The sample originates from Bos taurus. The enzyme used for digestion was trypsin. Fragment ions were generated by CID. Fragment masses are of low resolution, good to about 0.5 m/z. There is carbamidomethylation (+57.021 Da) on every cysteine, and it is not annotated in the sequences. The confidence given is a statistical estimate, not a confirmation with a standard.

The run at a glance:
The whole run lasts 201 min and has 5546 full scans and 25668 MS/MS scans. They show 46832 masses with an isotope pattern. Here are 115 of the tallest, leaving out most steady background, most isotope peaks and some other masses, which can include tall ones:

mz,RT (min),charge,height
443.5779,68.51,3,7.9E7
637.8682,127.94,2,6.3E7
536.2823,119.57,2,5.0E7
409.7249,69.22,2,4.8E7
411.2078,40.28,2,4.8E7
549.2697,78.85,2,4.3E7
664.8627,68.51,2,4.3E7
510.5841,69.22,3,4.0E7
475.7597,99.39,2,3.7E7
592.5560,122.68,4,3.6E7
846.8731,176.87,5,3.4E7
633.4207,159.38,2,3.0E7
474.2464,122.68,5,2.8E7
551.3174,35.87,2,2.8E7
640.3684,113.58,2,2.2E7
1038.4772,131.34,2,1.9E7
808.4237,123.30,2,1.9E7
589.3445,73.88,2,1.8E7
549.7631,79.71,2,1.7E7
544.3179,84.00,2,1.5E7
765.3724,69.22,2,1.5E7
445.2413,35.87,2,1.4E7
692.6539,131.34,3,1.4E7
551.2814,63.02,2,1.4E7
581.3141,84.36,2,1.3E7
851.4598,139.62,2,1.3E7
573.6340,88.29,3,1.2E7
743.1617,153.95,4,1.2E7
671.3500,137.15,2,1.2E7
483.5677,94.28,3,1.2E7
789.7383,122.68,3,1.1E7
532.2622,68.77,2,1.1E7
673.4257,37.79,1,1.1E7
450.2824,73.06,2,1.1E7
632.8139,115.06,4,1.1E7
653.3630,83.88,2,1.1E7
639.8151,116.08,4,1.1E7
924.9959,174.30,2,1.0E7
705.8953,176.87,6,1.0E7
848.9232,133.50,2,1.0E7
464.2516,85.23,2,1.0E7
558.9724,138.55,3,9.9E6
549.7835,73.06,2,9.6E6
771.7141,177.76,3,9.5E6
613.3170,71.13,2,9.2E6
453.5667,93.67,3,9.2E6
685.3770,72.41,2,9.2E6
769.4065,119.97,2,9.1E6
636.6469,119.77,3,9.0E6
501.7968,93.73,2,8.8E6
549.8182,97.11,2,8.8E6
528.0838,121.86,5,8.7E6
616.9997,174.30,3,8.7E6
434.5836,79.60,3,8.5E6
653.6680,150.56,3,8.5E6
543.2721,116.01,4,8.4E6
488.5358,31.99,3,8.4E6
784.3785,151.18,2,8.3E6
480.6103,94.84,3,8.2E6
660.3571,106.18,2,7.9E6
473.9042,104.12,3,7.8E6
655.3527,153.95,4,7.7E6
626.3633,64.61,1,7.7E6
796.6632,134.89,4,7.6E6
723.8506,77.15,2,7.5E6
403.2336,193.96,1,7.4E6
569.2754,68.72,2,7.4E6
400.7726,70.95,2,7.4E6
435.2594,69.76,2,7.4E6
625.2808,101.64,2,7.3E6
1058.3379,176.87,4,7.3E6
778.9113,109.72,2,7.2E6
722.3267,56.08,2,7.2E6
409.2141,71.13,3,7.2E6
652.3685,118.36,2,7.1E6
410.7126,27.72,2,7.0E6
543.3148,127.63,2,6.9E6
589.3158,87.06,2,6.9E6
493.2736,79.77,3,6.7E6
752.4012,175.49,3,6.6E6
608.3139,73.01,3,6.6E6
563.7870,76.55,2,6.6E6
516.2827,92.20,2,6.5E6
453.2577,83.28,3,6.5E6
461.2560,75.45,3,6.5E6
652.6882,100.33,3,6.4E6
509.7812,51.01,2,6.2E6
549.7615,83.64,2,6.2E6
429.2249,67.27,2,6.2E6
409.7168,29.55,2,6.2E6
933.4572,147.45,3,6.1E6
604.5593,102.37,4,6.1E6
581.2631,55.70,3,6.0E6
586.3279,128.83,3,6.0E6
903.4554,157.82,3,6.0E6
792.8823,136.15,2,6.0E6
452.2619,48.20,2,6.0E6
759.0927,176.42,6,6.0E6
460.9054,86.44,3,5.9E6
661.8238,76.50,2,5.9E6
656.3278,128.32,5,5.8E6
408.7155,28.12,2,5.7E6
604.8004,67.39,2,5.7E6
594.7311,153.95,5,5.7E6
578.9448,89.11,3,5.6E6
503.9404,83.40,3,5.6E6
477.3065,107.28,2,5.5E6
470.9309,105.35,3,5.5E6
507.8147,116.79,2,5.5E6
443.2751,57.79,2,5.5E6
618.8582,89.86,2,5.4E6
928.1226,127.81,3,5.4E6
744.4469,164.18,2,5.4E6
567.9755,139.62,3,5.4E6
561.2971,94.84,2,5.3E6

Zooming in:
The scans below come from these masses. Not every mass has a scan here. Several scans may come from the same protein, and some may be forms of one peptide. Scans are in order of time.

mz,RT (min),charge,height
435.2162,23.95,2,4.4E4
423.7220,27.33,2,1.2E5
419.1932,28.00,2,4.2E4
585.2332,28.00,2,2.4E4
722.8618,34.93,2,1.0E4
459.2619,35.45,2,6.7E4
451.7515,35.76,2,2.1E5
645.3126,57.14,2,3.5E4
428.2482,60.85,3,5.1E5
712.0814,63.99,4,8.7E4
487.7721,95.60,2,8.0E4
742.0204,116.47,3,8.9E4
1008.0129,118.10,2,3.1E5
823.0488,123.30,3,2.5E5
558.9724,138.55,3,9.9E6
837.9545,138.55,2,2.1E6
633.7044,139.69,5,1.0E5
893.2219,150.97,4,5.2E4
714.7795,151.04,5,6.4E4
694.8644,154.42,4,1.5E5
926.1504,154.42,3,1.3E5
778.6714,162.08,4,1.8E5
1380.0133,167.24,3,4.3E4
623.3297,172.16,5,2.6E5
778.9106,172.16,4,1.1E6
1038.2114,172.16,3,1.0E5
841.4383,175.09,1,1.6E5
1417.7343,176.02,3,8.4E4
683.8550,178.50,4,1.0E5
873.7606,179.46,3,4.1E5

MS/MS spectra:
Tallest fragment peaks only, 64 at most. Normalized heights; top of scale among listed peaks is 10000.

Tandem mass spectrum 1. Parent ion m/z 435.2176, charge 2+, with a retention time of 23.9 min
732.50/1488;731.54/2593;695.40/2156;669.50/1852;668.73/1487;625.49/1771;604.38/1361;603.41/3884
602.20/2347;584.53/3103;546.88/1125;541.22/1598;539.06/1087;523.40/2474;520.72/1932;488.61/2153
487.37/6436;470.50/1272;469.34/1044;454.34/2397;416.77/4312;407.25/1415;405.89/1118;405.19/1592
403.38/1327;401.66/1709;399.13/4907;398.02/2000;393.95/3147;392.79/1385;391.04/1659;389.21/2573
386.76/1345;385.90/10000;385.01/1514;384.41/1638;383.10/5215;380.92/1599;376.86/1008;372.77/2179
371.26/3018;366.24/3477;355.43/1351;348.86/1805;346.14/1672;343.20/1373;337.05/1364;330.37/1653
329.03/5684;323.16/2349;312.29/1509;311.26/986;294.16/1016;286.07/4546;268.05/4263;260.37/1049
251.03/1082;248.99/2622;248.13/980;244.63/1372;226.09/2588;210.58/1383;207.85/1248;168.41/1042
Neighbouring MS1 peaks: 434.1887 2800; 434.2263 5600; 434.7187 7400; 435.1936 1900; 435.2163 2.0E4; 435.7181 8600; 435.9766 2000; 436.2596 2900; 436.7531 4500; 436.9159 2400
What it could be:
* [Gln->pyro-Glu]-QRDASPGR (confidence 98%)
Protein: Synapsin-1 (SYN1, P17599)
Annotated peaks:
- y_5, 487.37
- y_3, 329.03
- b_3, 383.10
- b_2, 268.05
- y_6, 602.20
- b_7, 695.40
- b_5, 541.22
- b_2-NH3, 251.03

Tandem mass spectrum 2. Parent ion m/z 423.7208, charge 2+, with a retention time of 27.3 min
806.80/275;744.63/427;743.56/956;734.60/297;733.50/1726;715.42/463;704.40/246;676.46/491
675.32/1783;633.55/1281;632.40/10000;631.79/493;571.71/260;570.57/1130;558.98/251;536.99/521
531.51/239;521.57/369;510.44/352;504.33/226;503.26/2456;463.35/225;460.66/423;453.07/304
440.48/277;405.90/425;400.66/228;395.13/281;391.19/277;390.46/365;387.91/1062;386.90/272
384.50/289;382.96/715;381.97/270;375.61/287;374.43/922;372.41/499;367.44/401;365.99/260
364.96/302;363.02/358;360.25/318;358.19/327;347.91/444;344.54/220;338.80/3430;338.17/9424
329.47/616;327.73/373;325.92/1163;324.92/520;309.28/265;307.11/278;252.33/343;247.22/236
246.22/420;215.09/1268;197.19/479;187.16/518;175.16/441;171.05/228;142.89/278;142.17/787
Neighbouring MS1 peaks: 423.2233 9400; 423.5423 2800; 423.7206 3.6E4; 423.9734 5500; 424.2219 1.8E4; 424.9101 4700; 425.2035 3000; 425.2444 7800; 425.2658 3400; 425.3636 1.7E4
What it could be:
* ITEEQAR (confidence 70%)
* LTEEQAR (confidence 25%)
Mass alone cannot separate the I and L versions.
Protein: Disks large homolog 4 (DLG4, A0AAA9SNH2)
Annotated peaks (best match):
- y_5, 632.40
- y_4, 503.26
- y_6, 733.50
- y_5 M+1, 633.55
- b_2, 215.09
- y_3, 374.43
- a_2, 187.16
- b_2-H2O, 197.19
- y_6-H2O, 715.42
- y_1, 175.16
- y_2, 246.22
- y_6 M+1, 734.60
- y_3 M+1, 375.61
- y_4 M+1, 504.33

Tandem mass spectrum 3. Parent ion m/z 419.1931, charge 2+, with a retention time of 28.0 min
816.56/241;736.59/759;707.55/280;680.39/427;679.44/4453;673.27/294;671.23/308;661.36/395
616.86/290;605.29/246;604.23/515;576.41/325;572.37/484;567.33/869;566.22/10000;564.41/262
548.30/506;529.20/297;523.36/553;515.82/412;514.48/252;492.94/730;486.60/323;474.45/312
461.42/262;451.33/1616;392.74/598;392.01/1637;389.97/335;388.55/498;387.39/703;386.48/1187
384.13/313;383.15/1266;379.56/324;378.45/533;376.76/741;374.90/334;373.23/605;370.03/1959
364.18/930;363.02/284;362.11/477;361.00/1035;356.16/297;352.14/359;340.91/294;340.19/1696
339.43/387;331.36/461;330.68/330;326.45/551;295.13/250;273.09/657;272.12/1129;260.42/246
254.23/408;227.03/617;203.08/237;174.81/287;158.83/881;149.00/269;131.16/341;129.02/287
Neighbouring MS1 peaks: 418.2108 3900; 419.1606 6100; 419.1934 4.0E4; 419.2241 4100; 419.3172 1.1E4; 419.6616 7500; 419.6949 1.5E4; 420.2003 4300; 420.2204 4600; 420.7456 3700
What it could be:
* TGLN[Deamidated]SGCK (confidence 99%)
Protein: Glutathione S-transferase 3, mitochondrial (MGST3, Q3T100)
Annotated peaks:
- y_5, 566.22
- y_6, 679.44
- b_4-NH3, 370.03
- y_6^2+, 340.19
- y_4, 451.33
- b_3, 272.12
- y_3, 364.18
- y_5 M+1, 567.33
- y_5-H2O, 548.30
- y_6 M+1, 680.39
- b_3-H2O, 254.23
- y_6-H2O, 661.36
- a_2, 131.16
- b_7-H2O, 673.27

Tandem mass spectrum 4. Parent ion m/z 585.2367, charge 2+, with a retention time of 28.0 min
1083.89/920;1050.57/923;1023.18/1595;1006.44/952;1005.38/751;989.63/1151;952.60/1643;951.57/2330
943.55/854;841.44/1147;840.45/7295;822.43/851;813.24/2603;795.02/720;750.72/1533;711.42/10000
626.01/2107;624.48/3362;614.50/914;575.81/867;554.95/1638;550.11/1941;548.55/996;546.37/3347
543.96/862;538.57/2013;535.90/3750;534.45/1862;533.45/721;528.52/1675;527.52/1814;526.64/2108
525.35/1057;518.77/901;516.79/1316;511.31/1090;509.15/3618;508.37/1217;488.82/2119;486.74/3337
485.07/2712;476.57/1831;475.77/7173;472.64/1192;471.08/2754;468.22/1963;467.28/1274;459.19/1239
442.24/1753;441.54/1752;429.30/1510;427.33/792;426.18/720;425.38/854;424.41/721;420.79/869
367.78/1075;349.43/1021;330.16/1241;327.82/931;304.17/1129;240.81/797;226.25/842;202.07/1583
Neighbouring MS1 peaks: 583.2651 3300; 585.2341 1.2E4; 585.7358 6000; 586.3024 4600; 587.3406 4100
What it could be:
* SNQESDCMAK (confidence 90%)
Protein: Glycerol-3-phosphate phosphatase (PGP, Q2T9S4)
Annotated peaks:
- y_6, 711.42
- y_7, 840.45
- y_4, 509.15
- y_5, 624.48
- b_5, 546.37
- y_8^2+, 485.07
- b_4-NH3, 442.24
- b_2, 202.07
- b_3, 330.16
- b_4, 459.19
- y_7 M+1, 841.44
- y_3, 349.43
- b_9-NH3, 1006.44
- y_7^2+, 420.79
- y_7-H2O, 822.43
- b_9-H2O, 1005.38

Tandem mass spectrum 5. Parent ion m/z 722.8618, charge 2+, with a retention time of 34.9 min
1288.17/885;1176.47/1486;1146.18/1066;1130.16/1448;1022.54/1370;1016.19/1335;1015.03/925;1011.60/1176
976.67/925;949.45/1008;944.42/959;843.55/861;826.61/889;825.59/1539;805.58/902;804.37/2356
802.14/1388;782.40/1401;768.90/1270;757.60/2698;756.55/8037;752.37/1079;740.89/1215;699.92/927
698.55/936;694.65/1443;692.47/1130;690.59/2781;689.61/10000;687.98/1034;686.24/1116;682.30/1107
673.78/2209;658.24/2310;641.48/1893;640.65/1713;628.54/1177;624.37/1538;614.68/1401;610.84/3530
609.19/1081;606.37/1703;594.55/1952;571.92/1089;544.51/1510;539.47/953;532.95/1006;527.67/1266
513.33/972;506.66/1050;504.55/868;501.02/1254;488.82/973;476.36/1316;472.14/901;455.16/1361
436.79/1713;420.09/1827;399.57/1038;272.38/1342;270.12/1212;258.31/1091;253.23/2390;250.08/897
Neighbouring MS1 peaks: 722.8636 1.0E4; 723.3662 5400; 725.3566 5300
What it could be:
* IRDAANDSASTAPR (confidence 99%)
Protein: Oxidation resistance protein 1 (OXR1, A5PKL1)
Annotated peaks:
- y_7, 689.61
- b_7, 756.55
- y_7 M+1, 690.59
- b_7 M+1, 757.60
- b_2-NH3, 253.23
- y_8, 804.37
- b_6, 641.48
- b_8-H2O, 825.59
- b_6-NH3, 624.37
- y_2, 272.38
- b_2, 270.12
- y_5-H2O, 513.33
- b_8-H2O M+1, 826.61
- b_8, 843.55

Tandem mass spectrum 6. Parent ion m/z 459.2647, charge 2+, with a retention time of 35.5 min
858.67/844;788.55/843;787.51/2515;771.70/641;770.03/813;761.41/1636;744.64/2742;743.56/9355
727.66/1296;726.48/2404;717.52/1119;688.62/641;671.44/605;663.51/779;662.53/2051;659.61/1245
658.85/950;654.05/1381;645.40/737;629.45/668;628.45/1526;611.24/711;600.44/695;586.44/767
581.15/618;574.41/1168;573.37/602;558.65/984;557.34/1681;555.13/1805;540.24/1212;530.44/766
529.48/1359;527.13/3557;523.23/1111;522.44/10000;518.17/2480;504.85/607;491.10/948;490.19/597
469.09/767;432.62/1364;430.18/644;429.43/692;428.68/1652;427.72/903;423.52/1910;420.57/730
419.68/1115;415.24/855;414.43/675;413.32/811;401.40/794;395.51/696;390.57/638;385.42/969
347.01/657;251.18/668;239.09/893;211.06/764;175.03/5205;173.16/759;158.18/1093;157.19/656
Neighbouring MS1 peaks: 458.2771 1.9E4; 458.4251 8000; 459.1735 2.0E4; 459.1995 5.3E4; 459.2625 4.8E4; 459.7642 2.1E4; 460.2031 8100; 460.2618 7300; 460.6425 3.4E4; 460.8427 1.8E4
What it could be:
* RVTSIADR (confidence 90%)
Protein: Ribose-phosphate pyrophosphokinase 1 (PRPS1, Q2HJ58)
Annotated peaks:
- b_7, 743.56
- y_1, 175.03
- b_7 M+1, 744.64
- b_7-NH3, 726.48
- y_6, 662.53
- b_5, 557.34
- y_7, 761.41
- b_6, 628.45
- b_7-NH3 M+1, 727.66
- y_1-NH3, 158.18
- b_2-NH3, 239.09
- y_6 M+1, 663.51
- y_6-NH3, 645.40
- b_6-NH3, 611.24
- a_6, 600.44
- b_6 M+1, 629.45
- y_1-H2O, 157.19

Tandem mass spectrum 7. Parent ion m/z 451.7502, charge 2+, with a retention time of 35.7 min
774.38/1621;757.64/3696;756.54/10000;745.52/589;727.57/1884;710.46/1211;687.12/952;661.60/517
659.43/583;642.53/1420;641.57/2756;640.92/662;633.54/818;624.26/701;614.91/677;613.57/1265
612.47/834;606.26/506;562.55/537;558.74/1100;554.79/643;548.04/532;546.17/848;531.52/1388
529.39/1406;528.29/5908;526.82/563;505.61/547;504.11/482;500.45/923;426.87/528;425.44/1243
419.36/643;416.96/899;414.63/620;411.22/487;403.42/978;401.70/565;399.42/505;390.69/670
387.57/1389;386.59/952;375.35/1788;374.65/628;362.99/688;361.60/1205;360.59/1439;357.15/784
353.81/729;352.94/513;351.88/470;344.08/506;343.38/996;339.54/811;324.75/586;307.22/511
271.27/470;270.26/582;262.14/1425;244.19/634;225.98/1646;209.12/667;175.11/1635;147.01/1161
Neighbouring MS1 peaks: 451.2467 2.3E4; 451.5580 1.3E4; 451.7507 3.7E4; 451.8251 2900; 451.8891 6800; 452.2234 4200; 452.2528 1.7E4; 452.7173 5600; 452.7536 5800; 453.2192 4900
What it could be:
* SSIDQKPK (confidence 75%)
* IREEIDK (confidence 10%)
* another sequence or form (confidence 15%)
Different peptides fit this precursor.
Protein: ZNF644 protein (ZNF644, A3KMW9), if the peptide is right
Annotated peaks (best match):
- b_7, 756.54
- b_7 M+1, 757.64
- b_6-H2O, 641.57
- b_2, 175.11
- b_6-H2O M+1, 642.53
- b_5, 531.52
- y_6-H2O, 710.46
- y_1 or a_2, 147.01
- b_4, 403.42
- y_4, 500.45
- y_2, 244.19
- b_6, 659.43
- b_3-H2O, 270.26

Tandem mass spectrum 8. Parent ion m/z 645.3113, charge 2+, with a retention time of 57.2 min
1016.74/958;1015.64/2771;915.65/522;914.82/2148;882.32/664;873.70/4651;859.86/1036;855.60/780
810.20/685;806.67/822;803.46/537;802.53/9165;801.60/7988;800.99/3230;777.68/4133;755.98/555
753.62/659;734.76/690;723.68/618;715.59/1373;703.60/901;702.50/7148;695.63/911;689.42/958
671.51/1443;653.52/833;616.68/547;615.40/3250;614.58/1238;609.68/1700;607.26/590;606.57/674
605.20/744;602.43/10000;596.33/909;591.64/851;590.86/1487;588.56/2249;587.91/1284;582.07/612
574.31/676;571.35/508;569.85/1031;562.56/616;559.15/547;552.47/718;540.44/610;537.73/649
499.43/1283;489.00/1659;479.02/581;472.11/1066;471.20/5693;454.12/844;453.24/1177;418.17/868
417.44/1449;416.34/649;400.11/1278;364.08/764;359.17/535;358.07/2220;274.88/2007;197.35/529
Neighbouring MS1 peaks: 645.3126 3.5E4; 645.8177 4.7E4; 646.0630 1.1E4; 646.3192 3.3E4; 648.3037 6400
What it could be:
* NCTIVSPDAGGAK (confidence 99%)
Protein: Ribose-phosphate pyrophosphokinase 1 (PRPS1, Q2HJ58)
Annotated peaks:
- y_9, 801.60
- y_8, 702.50
- b_4-H2O, 471.20
- y_7, 615.40
- y_11 or b_10, 1015.64
- b_5 or y_12^2+, 588.56
- b_3-H2O, 358.07
- y_10, 914.82
- b_4-H2O M+1, 472.11
- y_8 M+1, 703.60
- y_10 M+1, 915.65
- b_5-NH3, 571.35

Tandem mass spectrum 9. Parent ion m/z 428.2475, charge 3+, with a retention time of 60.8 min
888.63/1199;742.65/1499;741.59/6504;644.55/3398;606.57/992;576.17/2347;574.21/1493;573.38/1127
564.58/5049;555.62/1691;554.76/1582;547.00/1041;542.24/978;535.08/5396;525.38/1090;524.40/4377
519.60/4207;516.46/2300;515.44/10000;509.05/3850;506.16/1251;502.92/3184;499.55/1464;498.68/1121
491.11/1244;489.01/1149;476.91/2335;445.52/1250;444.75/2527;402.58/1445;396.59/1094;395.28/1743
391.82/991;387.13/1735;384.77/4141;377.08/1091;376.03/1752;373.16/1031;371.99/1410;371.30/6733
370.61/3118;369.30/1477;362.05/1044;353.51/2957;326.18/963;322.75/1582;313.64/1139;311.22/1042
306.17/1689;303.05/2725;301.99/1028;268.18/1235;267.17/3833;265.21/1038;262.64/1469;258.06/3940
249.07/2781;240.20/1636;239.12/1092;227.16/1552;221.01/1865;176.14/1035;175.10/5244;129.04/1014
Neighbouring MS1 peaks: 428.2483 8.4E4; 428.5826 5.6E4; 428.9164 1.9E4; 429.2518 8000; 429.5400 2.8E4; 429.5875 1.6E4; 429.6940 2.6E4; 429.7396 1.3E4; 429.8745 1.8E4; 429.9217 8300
What it could be:
* HEKFPEVLKR (confidence 99%)
Protein: Creatine kinase B-type (CKB, Q5EA61)
Annotated peaks:
- y_4, 515.44
- y_6^2+, 371.30
- y_6, 741.59
- y_1, 175.10
- b_4-H2O, 524.40
- b_6^2+, 384.77
- y_8^2+, 509.05
- b_2, 267.17
- y_5, 644.55
- b_9^3+, 370.61
- b_2-H2O, 249.07
- y_7^2+, 444.75
- y_4 M+1, 516.46
- b_3, 395.28
- y_5^2+, 322.75
- y_6 M+1, 742.65
- b_8^2+, 491.11
- y_7, 888.63
- y_9^2+, 573.38
- a_2, 239.12
- b_4-H2O M+1, 525.38
- b_4, 542.24

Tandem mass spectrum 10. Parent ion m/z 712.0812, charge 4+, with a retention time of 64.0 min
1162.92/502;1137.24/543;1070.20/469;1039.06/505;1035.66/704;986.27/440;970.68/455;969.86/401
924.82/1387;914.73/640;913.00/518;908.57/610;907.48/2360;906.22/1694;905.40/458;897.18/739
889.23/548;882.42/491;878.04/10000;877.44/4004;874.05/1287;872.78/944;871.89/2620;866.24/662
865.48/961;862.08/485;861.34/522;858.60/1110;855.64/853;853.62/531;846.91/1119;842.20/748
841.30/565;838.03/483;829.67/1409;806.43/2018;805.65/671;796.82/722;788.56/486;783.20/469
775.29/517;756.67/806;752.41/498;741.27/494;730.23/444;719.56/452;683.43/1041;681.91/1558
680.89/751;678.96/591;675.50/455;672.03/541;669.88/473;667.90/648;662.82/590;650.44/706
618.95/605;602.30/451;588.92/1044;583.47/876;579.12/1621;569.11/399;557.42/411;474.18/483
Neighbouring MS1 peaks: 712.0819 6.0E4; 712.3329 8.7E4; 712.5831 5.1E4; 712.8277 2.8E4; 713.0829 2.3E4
What it could be:
* SKGSYSCEVTHEGSTVTKTVKPSECS (confidence 99%)
Protein: IGL@ protein (IGL@, Q3T101)
Annotated peaks:
- y_24^3+, 877.44
- y_8, 907.48
- y_7, 806.43
- b_17^2+, 906.22
- y_5, 579.12
- y_22^3+, 829.67
- y_17^2+, 924.82
- y_16^2+, 874.05
- y_23^3+, 858.60
- b_12^2+, 683.43
- b_16^2+, 855.64
- b_21^3+, 756.67
- y_9, 1035.66
- y_8 M+1, 908.57
- b_8-NH3, 882.42
- b_20^2+, 1070.20

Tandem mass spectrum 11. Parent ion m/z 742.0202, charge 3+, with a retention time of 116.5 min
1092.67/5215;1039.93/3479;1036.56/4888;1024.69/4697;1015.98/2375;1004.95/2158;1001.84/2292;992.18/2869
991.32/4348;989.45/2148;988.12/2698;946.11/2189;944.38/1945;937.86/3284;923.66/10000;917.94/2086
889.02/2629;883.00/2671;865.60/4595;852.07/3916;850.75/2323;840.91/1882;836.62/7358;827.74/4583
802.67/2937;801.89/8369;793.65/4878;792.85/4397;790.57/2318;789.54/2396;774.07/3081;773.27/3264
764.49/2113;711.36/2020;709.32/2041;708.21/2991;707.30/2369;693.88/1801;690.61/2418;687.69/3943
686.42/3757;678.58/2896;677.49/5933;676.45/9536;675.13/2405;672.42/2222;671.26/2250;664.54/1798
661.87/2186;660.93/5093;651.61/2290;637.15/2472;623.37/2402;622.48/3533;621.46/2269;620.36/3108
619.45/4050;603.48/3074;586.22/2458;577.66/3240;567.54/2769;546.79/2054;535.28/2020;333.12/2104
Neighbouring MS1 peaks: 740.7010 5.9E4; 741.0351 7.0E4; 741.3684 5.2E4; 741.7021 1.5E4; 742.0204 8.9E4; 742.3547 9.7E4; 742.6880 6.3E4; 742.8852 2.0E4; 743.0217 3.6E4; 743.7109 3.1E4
What it could be:
* QSN[Deamidated]SKYAASSYLSLTSSDWK (confidence 60%)
* Q[Deamidated]SNSKYAASSYLSLTSSDWK (confidence 25%)
* another sequence or form (confidence 15%)
The peaks do not settle the modification site.
Protein: IGL@ protein (IGL@, Q3T101), if the peptide is right
Annotated peaks (best match):
- y_8, 923.66
- b_15^2+, 801.89
- y_7, 836.62
- y_9, 1036.56
- y_12^2+, 687.69
- y_5, 622.48
- b_19^2+, 1039.93
- b_17^2+, 889.02
- b_12^2+, 651.61
- y_4, 535.28

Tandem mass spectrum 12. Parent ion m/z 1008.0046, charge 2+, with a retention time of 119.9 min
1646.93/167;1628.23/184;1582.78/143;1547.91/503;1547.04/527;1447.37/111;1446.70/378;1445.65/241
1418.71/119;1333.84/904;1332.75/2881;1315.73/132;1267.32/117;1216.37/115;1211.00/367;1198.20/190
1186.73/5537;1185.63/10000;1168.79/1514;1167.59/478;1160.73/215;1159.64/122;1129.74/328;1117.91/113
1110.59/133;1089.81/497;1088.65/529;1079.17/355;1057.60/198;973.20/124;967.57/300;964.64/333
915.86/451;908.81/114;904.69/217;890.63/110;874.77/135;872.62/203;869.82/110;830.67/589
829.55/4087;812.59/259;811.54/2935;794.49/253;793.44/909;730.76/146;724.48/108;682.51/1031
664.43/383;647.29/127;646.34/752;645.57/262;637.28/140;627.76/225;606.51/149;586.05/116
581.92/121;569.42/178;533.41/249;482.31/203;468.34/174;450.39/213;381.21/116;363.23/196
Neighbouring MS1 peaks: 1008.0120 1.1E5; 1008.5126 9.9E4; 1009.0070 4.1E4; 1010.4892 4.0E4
What it could be:
* SPPSVTLFPPSTEELN[Deamidated]GNK (confidence 75%)
* SPPSVTLFPPSTEELNGN[Deamidated]K (confidence 15%)
* SPPSVTLFPPSTEELNGNK with an M+1 precursor (confidence 5%)
Protein: IGL@ protein (IGL@, Q3T101)
Annotated peaks (best match):
- y_11, 1186.73
- b_8, 829.55
- b_8-H2O, 811.54
- y_11-H2O, 1168.79
- b_7, 682.51
- b_8 M+1, 830.67
- b_7-H2O, 664.43
- y_13, 1446.70
- y_18^2+, 964.64
- b_5-H2O, 450.39

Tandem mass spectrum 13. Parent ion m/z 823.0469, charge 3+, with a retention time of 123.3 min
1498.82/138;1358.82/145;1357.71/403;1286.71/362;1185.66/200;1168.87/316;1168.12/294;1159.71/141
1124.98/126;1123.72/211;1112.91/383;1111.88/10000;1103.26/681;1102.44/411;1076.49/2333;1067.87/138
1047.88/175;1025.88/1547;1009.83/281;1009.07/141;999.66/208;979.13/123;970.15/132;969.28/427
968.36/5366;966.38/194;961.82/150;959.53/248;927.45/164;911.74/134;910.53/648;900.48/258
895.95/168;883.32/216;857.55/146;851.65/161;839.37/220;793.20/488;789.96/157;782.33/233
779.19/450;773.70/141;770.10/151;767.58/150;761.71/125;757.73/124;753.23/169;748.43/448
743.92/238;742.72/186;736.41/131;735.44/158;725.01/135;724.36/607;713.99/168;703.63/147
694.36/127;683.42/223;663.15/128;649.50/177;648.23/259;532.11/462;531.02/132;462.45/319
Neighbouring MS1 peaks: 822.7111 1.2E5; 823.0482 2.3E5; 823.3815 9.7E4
What it could be:
* MIATDPDDIHAYN[Deamidated]VADFDSLSR (confidence 65%)
* another sequence or form (confidence 35%)
Protein: Collagen alpha-1(XII) chain (COL12A1, F1N401), if the peptide is right
Annotated peaks:
- y_20^2+, 1111.88
- y_17^2+, 968.36
- y_19^2+, 1076.49
- y_18^2+, 1025.88
- y_8, 910.53
- y_6, 724.36
- b_5, 532.11
- y_13^2+, 748.43
- y_4, 462.45
- y_21^2+, 1168.87
- y_17-H2O^2+, 959.53
- y_7, 839.37

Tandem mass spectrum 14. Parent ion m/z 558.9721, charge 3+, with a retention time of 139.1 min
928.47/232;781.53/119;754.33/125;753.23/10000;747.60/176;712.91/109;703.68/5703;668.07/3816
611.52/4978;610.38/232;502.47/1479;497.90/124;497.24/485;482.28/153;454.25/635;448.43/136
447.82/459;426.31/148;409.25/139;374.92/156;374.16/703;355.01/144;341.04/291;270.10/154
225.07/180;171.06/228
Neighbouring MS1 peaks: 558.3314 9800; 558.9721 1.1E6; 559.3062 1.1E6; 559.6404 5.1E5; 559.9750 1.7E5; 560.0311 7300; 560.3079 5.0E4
What it could be:
* AVVALIDVFHQYSGR (confidence 99%)
Protein: Protein S100-B (S100B, P02638)
Annotated peaks:
- y_13^2+, 753.23
- y_12^2+, 703.68
- y_10^2+, 611.52
- y_11^2+, 668.07
- y_13^3+, 502.47
- y_6^2+, 374.16
- b_5, 454.25
- y_8^2+, 497.24
- y_7^2+, 447.82
- b_4, 341.04
- y_5, 610.38
- b_9, 928.47
- b_2, 171.06
- b_8, 781.53

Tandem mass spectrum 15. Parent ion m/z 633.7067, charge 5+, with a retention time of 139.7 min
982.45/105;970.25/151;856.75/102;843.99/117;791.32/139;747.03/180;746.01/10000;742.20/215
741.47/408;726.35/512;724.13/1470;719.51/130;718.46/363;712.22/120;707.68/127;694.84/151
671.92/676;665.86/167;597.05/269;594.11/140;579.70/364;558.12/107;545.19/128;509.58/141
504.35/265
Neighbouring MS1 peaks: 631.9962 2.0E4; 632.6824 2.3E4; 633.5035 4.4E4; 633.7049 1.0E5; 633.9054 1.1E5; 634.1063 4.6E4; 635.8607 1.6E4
What it could be:
* AISPDKDNFYFEVKDDFDFGTMGHVIR with an M+1 precursor (confidence 35%)
* another sequence or form (confidence 65%)
Protein: NAD(P) transhydrogenase, mitochondrial (NNT, P11024), if the peptide is right
Annotated peaks:
- y_17^3+, 671.92
- y_18^3+, 726.35
- y_15^3+, 579.70

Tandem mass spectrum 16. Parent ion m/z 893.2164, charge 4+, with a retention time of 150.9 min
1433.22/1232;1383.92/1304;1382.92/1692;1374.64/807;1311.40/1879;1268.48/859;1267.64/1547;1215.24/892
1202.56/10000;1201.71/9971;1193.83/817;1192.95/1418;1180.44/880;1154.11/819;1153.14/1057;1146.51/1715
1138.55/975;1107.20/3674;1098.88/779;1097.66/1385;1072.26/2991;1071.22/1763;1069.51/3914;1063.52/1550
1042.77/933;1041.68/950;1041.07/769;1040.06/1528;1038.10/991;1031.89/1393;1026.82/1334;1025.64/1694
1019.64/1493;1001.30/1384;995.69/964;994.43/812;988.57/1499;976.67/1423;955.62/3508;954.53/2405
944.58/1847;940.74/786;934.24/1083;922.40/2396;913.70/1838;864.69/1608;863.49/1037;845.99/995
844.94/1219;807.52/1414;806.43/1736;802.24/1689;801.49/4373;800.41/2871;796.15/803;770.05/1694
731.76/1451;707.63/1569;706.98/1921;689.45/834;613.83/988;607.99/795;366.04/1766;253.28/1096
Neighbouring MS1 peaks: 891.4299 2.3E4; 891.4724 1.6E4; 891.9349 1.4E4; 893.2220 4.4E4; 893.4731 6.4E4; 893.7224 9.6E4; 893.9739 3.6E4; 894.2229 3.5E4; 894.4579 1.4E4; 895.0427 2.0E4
What it could be:
* DHIIEVVGSSMPLIGDHQDEDKQLIVELVVNK (confidence 90%)
Protein: Synapsin-1 (SYN1, P17599) (or a close relative)
Annotated peaks:
- y_21^2+, 1201.71
- y_21^3+, 801.49
- y_26^3+, 955.62
- y_7, 800.41
- y_25^3+ or a_9, 922.40
- y_8, 913.70
- b_3, 366.04
- b_7, 806.43
- y_25^2+, 1382.92
- y_22^2+, 1267.64
- y_18^2+, 1040.06
- y_20^2+, 1153.14
- b_8, 863.49
- b_28^3+, 1038.10
- b_5, 607.99

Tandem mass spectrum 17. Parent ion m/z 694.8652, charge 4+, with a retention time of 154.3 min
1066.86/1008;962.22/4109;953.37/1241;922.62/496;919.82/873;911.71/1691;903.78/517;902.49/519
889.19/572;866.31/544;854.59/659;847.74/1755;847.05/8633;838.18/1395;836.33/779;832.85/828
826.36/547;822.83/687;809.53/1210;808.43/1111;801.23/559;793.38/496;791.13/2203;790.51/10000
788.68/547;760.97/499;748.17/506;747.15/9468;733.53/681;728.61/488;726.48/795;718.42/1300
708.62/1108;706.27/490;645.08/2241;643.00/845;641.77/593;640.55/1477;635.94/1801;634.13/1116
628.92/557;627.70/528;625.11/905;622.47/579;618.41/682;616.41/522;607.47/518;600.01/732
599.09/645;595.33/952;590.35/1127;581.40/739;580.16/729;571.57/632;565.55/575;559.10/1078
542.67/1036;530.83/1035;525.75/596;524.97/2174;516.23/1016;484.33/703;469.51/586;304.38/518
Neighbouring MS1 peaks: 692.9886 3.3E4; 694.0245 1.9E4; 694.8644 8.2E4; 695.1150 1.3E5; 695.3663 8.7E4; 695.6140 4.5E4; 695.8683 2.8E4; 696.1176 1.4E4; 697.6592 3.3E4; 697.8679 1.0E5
What it could be:
* ELKELLQTELSGFLDAQKDADAVDK (confidence 99%)
Protein: Protein S100-A1 (S100A1, P02639)
Annotated peaks:
- y_15^2+, 790.51
- y_14^2+, 747.15
- y_16^2+, 847.05
- y_18^2+, 962.22
- y_12^2+, 645.08
- y_17^2+, 911.71
- y_13^2+, 718.42
- b_9^2+, 542.67
- y_10^2+, 530.83
- b_5-H2O, 595.33
- b_11^2+, 643.00
- b_6, 726.48
- y_6, 618.41
- y_7, 733.53
- b_7, 854.59

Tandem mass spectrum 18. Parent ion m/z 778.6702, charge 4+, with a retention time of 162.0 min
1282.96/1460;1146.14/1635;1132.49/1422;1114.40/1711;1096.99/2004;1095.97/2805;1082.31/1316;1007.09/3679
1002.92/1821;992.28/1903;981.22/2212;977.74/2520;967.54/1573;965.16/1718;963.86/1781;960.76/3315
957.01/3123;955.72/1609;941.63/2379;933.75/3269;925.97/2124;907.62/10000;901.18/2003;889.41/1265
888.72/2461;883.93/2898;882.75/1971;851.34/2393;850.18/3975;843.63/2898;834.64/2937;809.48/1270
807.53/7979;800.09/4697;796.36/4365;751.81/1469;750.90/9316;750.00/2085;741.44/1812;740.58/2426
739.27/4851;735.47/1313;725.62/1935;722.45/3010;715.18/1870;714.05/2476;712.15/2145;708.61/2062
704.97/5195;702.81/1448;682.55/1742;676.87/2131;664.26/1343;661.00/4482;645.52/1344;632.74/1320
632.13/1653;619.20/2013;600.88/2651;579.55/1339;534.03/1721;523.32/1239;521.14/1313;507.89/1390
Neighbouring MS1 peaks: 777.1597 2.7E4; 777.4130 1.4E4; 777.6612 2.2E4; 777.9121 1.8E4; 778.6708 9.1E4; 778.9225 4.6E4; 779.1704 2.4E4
What it could be:
* LFNHLSAVSESIQALGWVAMAPKPGPYVK with an M+1 precursor (confidence 45%)
* LFNHLSAVSESIQ[Deamidated]ALGWVAMAPKPGPYVK (confidence 25%)
* LFN[Deamidated]HLSAVSESIQALGWVAMAPKPGPYVK (confidence 10%)
* another sequence or form (confidence 20%)
Protein: Adenylyl cyclase-associated protein 1 (CAP1, Q3SYV4)
Annotated peaks (best match):
- y_14^2+, 750.90
- y_15^2+, 807.53
- b_24^3+, 850.18
- y_19^2+, 1007.09
- y_13^2+, 722.45
- b_16^2+, 834.64
- b_13^2+, 714.05
- y_18^2+, 963.86

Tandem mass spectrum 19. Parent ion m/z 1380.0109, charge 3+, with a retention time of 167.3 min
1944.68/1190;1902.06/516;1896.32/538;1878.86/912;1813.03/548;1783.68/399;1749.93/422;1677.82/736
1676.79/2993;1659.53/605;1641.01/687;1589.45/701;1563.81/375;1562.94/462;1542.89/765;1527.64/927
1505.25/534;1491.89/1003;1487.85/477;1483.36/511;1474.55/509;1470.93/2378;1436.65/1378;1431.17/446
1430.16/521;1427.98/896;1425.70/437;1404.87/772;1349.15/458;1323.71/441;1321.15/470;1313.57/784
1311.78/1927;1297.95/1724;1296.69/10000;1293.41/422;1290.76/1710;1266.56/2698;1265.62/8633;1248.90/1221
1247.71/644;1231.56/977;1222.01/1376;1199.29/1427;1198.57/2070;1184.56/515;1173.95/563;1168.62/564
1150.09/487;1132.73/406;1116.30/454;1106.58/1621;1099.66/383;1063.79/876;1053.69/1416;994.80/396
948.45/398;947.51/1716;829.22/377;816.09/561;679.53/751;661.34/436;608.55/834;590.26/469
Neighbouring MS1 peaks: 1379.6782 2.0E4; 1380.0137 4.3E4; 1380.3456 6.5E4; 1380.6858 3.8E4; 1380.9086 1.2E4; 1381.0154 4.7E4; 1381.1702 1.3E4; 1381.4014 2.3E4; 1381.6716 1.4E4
What it could be:
* SYPGPQLDILIDQGKEDEFLSDGQLLPDNFIAACTEK with an M+1 precursor (confidence 70%)
* SYPGPQ[Deamidated]LDILIDQGKEDEFLSDGQLLPDNFIAACTEK (confidence 10%)
* SYPGPQLDILIDQ[Deamidated]GKEDEFLSDGQLLPDNFIAACTEK (confidence 5%)
* another sequence or form (confidence 15%)
Protein: S-formylglutathione hydrolase (ESD, Q08E20)
Annotated peaks (best match):
- y_35^3+, 1296.69
- y_11, 1265.62
- y_15, 1676.79
- y_11 M+1, 1266.56
- y_26^2+, 1470.93
- y_23-H2O^2+, 1311.78
- y_35-H2O^3+ or y_35-NH3^3+, 1290.76
- y_9, 1053.69
- b_26^2+, 1436.65
- y_13, 1491.89
- b_22^2+, 1231.56
- y_27^2+, 1527.64
- y_17, 1878.86
- b_26-H2O^2+, 1427.98
- y_5, 608.55
- b_28^2+, 1542.89
- y_6, 679.53
- y_15 M+1, 1677.82
- y_10, 1168.62
- b_21^2+, 1173.95
- y_5-H2O, 590.26
- y_24^2+, 1349.15
- b_24^2+, 1323.71
- y_6-H2O, 661.34

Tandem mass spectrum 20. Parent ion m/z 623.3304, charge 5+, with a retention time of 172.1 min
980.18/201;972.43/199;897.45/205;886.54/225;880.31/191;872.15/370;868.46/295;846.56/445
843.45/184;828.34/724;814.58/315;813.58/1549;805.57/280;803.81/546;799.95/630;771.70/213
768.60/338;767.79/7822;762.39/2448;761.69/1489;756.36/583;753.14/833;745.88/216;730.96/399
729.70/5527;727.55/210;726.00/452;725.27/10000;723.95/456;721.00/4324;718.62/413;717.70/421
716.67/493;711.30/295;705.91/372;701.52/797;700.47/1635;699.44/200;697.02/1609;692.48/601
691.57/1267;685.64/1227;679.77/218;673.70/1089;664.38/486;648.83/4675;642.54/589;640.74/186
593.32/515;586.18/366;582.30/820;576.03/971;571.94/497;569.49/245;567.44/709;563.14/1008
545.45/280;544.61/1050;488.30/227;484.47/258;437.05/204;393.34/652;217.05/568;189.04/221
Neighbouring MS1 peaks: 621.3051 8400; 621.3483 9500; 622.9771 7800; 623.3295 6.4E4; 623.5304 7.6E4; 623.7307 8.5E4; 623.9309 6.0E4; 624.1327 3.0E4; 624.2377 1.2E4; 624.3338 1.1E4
What it could be:
* SELKELINNELSHFLEEIKEQEVVDK (confidence 99%)
Protein: Protein S100-B (S100B, P02638)
Annotated peaks:
- y_19^3+, 767.79
- y_18^3+, 729.70
- y_16^3+, 648.83
- b_6, 700.47
- b_7, 813.58
- y_17^3+, 691.57
- y_11^2+, 673.70
- y_9^2+, 544.61
- b_6 M+1, 701.52
- b_2, 217.05
- y_7, 846.56
- y_14^2+, 872.15
- b_7 M+1, 814.58
- a_2, 189.04

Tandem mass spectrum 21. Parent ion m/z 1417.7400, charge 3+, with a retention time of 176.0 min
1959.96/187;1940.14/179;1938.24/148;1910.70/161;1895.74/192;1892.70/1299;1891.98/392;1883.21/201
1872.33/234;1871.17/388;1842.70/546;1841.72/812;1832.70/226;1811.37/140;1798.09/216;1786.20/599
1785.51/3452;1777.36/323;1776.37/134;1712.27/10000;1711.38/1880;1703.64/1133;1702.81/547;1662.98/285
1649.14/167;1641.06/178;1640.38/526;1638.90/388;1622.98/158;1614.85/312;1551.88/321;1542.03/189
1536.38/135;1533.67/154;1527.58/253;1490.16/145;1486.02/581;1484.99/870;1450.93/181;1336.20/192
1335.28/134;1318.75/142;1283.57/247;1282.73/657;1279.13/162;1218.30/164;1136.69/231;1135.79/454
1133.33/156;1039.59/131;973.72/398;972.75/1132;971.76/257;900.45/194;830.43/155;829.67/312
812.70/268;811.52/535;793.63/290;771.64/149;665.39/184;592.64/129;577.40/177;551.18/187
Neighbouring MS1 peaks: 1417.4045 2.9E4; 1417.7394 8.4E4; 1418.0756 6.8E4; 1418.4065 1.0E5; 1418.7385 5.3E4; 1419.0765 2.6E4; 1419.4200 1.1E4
What it could be:
* SPPSVTLFPPSTEELN[Deamidated]GNKATLVCLISDFYPGSVTVVWK (confidence 70%)
* SPPSVTLFPPSTEELNGN[Deamidated]KATLVCLISDFYPGSVTVVWK (confidence 15%)
* another sequence or form (confidence 15%)
The peaks do not settle the modification site.
Protein: IGL@ protein (IGL@, Q3T101)
Annotated peaks (best match):
- y_31^2+, 1712.27
- y_32^2+, 1785.51
- y_34^2+, 1892.70
- y_9, 972.75
- y_13, 1484.99
- y_11, 1282.73
- y_13 M+1, 1486.02
- b_30^2+, 1640.38
- y_10, 1135.79
- y_9 M+1, 973.72
- y_16, 1871.17
- b_8, 829.67
- y_11 M+1, 1283.57
- y_16 M+1, 1872.33
- y_10 M+1, 1136.69

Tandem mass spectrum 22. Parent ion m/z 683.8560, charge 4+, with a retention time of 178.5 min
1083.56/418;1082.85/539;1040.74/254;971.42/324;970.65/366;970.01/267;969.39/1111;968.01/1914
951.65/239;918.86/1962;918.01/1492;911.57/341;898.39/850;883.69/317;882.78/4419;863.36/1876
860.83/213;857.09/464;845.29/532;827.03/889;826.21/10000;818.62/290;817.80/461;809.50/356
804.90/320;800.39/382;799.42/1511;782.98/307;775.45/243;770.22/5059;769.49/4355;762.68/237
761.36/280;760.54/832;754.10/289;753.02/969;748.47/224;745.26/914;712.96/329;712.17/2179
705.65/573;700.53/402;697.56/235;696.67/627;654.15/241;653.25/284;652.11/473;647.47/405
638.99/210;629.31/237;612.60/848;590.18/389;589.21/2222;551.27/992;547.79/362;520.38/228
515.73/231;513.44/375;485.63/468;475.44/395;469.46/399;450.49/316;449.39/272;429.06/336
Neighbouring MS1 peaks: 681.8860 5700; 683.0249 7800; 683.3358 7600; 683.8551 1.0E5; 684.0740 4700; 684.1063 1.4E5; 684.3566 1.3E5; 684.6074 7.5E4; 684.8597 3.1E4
What it could be:
* [Acetyl]-SELEKAVVALIDVFHQYSGREGDK (confidence 99%)
Protein: Protein S100-B (S100B, P02638)
Annotated peaks:
- y_14^2+, 826.21
- b_14-H2O^2+, 770.22
- y_15^2+, 882.78
- y_13^2+, 769.49
- y_12^2+, 712.17
- b_7, 799.42
- y_16^2+, 918.01
- b_9, 969.39
- y_14^3+, 551.27
- b_8, 898.39
- y_16^3+, 612.60
- y_13-H2O^2+, 760.54
- b_7 M+1, 800.39
- b_5, 629.31
- y_7, 748.47

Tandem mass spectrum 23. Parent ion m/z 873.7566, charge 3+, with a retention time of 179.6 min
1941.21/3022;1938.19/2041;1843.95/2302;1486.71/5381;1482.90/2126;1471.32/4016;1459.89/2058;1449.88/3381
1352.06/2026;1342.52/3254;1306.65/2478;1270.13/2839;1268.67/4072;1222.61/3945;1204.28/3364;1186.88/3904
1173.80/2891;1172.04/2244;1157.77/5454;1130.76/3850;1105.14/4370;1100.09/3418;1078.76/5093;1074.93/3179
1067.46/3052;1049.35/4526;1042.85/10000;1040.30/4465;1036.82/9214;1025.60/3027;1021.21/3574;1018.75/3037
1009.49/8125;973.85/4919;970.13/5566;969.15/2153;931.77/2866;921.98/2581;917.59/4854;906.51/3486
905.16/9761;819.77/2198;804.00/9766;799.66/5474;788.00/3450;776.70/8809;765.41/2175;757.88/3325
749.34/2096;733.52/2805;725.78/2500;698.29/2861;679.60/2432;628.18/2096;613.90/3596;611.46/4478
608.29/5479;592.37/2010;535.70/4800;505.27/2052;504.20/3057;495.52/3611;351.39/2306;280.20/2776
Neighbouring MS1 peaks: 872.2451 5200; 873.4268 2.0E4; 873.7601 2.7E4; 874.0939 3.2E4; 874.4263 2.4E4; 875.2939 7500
What it could be:
* SCFQPLFQ[Deamidated]FADMQEIIQNFVR (confidence 55%)
* SCFQPLFQFADMQ[Deamidated]EIIQNFVR (confidence 10%)
* SCFQ[Deamidated]PLFQFADMQEIIQNFVR (confidence 5%)
* another sequence or form (confidence 30%)
The peaks do not settle the modification site.
Protein: Protein NDRG2 (NDRG2, Q3ZBA8), if the peptide is right
Annotated peaks (best match):
- y_6, 776.70
- b_8, 1009.49
- b_16-H2O^2+, 970.13
- y_4, 535.70
- y_17^2+, 1049.35
- y_19^2+, 1186.88
- b_18^2+, 1100.09
- y_8, 1018.75
- b_19^2+, 1173.80
- b_6, 733.52
- b_15, 1843.95
- a_5, 592.37

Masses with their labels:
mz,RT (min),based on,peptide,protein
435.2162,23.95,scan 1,[Gln->pyro-Glu]-QRDASPGR,SYN1
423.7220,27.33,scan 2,ITEEQAR (I or L uncertain),DLG4
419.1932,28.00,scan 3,TGLN[Deamidated]SGCK,MGST3
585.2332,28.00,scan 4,SNQESDCMAK,PGP
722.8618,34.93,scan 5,IRDAANDSASTAPR,OXR1
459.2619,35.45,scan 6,RVTSIADR,PRPS1
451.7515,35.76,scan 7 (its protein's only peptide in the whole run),SSIDQKPK (uncertain),"ZNF644, if the peptide is right (rests on one peptide)"
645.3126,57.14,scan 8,NCTIVSPDAGGAK,PRPS1
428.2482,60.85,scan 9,HEKFPEVLKR,CKB
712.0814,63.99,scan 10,SKGSYSCEVTHEGSTVTKTVKPSECS,IGL@
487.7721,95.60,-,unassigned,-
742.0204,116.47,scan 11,QSN[Deamidated]SKYAASSYLSLTSSDWK (uncertain),"IGL@, if the peptide is right"
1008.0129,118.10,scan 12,SPPSVTLFPPSTEELN[Deamidated]GNK (modification uncertain),IGL@
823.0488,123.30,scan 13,MIATDPDDIHAYN[Deamidated]VADFDSLSR (uncertain),"COL12A1, if the peptide is right"
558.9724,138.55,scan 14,AVVALIDVFHQYSGR,S100B
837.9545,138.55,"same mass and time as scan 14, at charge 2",AVVALIDVFHQYSGR,S100B
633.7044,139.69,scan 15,AISPDKDNFYFEVKDDFDFGTMGHVIR with an M+1 precursor (only a guess),"NNT, if the peptide is right"
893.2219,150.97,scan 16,DHIIEVVGSSMPLIGDHQDEDKQLIVELVVNK,SYN1 (or a close relative)
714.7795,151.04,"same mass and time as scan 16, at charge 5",DHIIEVVGSSMPLIGDHQDEDKQLIVELVVNK,SYN1 (or a close relative)
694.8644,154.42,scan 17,ELKELLQTELSGFLDAQKDADAVDK,S100A1
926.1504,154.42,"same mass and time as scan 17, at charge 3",ELKELLQTELSGFLDAQKDADAVDK,S100A1
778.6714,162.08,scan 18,LFNHLSAVSESIQALGWVAMAPKPGPYVK with an M+1 precursor (modification uncertain),CAP1
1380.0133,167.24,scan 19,SYPGPQLDILIDQGKEDEFLSDGQLLPDNFIAACTEK with an M+1 precursor (modification uncertain),ESD
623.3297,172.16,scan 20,SELKELINNELSHFLEEIKEQEVVDK,S100B
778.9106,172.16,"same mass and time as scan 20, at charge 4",SELKELINNELSHFLEEIKEQEVVDK,S100B
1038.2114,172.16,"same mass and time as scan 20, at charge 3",SELKELINNELSHFLEEIKEQEVVDK,S100B
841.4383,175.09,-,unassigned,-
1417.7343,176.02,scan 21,SPPSVTLFPPSTEELN[Deamidated]GNKATLVCLISDFYPGSVTVVWK (site uncertain),IGL@
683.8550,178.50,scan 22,[Acetyl]-SELEKAVVALIDVFHQYSGREGDK,S100B
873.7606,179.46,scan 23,SCFQPLFQ[Deamidated]FADMQEIIQNFVR (uncertain),"NDRG2, if the peptide is right"

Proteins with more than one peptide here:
- Scans 1 and 16: 2 peptides of Synapsin-1 (SYN1, P17599). These scans cover residues 382-413 and 423-430 of its 706 residues. 1 of the peptides could also come from a close relative.
- Scans 6 and 8: 2 peptides of Ribose-phosphate pyrophosphokinase 1 (PRPS1, Q2HJ58). These scans cover residues 164-184 of its 318 residues.
- Scans 10, 12 and 21: 3 peptides of IGL@ protein (IGL@, Q3T101). These scans cover residues 134-172 and 210-235 of its 235 residues. Scan 11 may belong here too.
- Scans 14, 20 and 22: 3 peptides of Protein S100-B (S100B, P02638). These scans cover residues 2-25 and 31-56 of its 92 residues.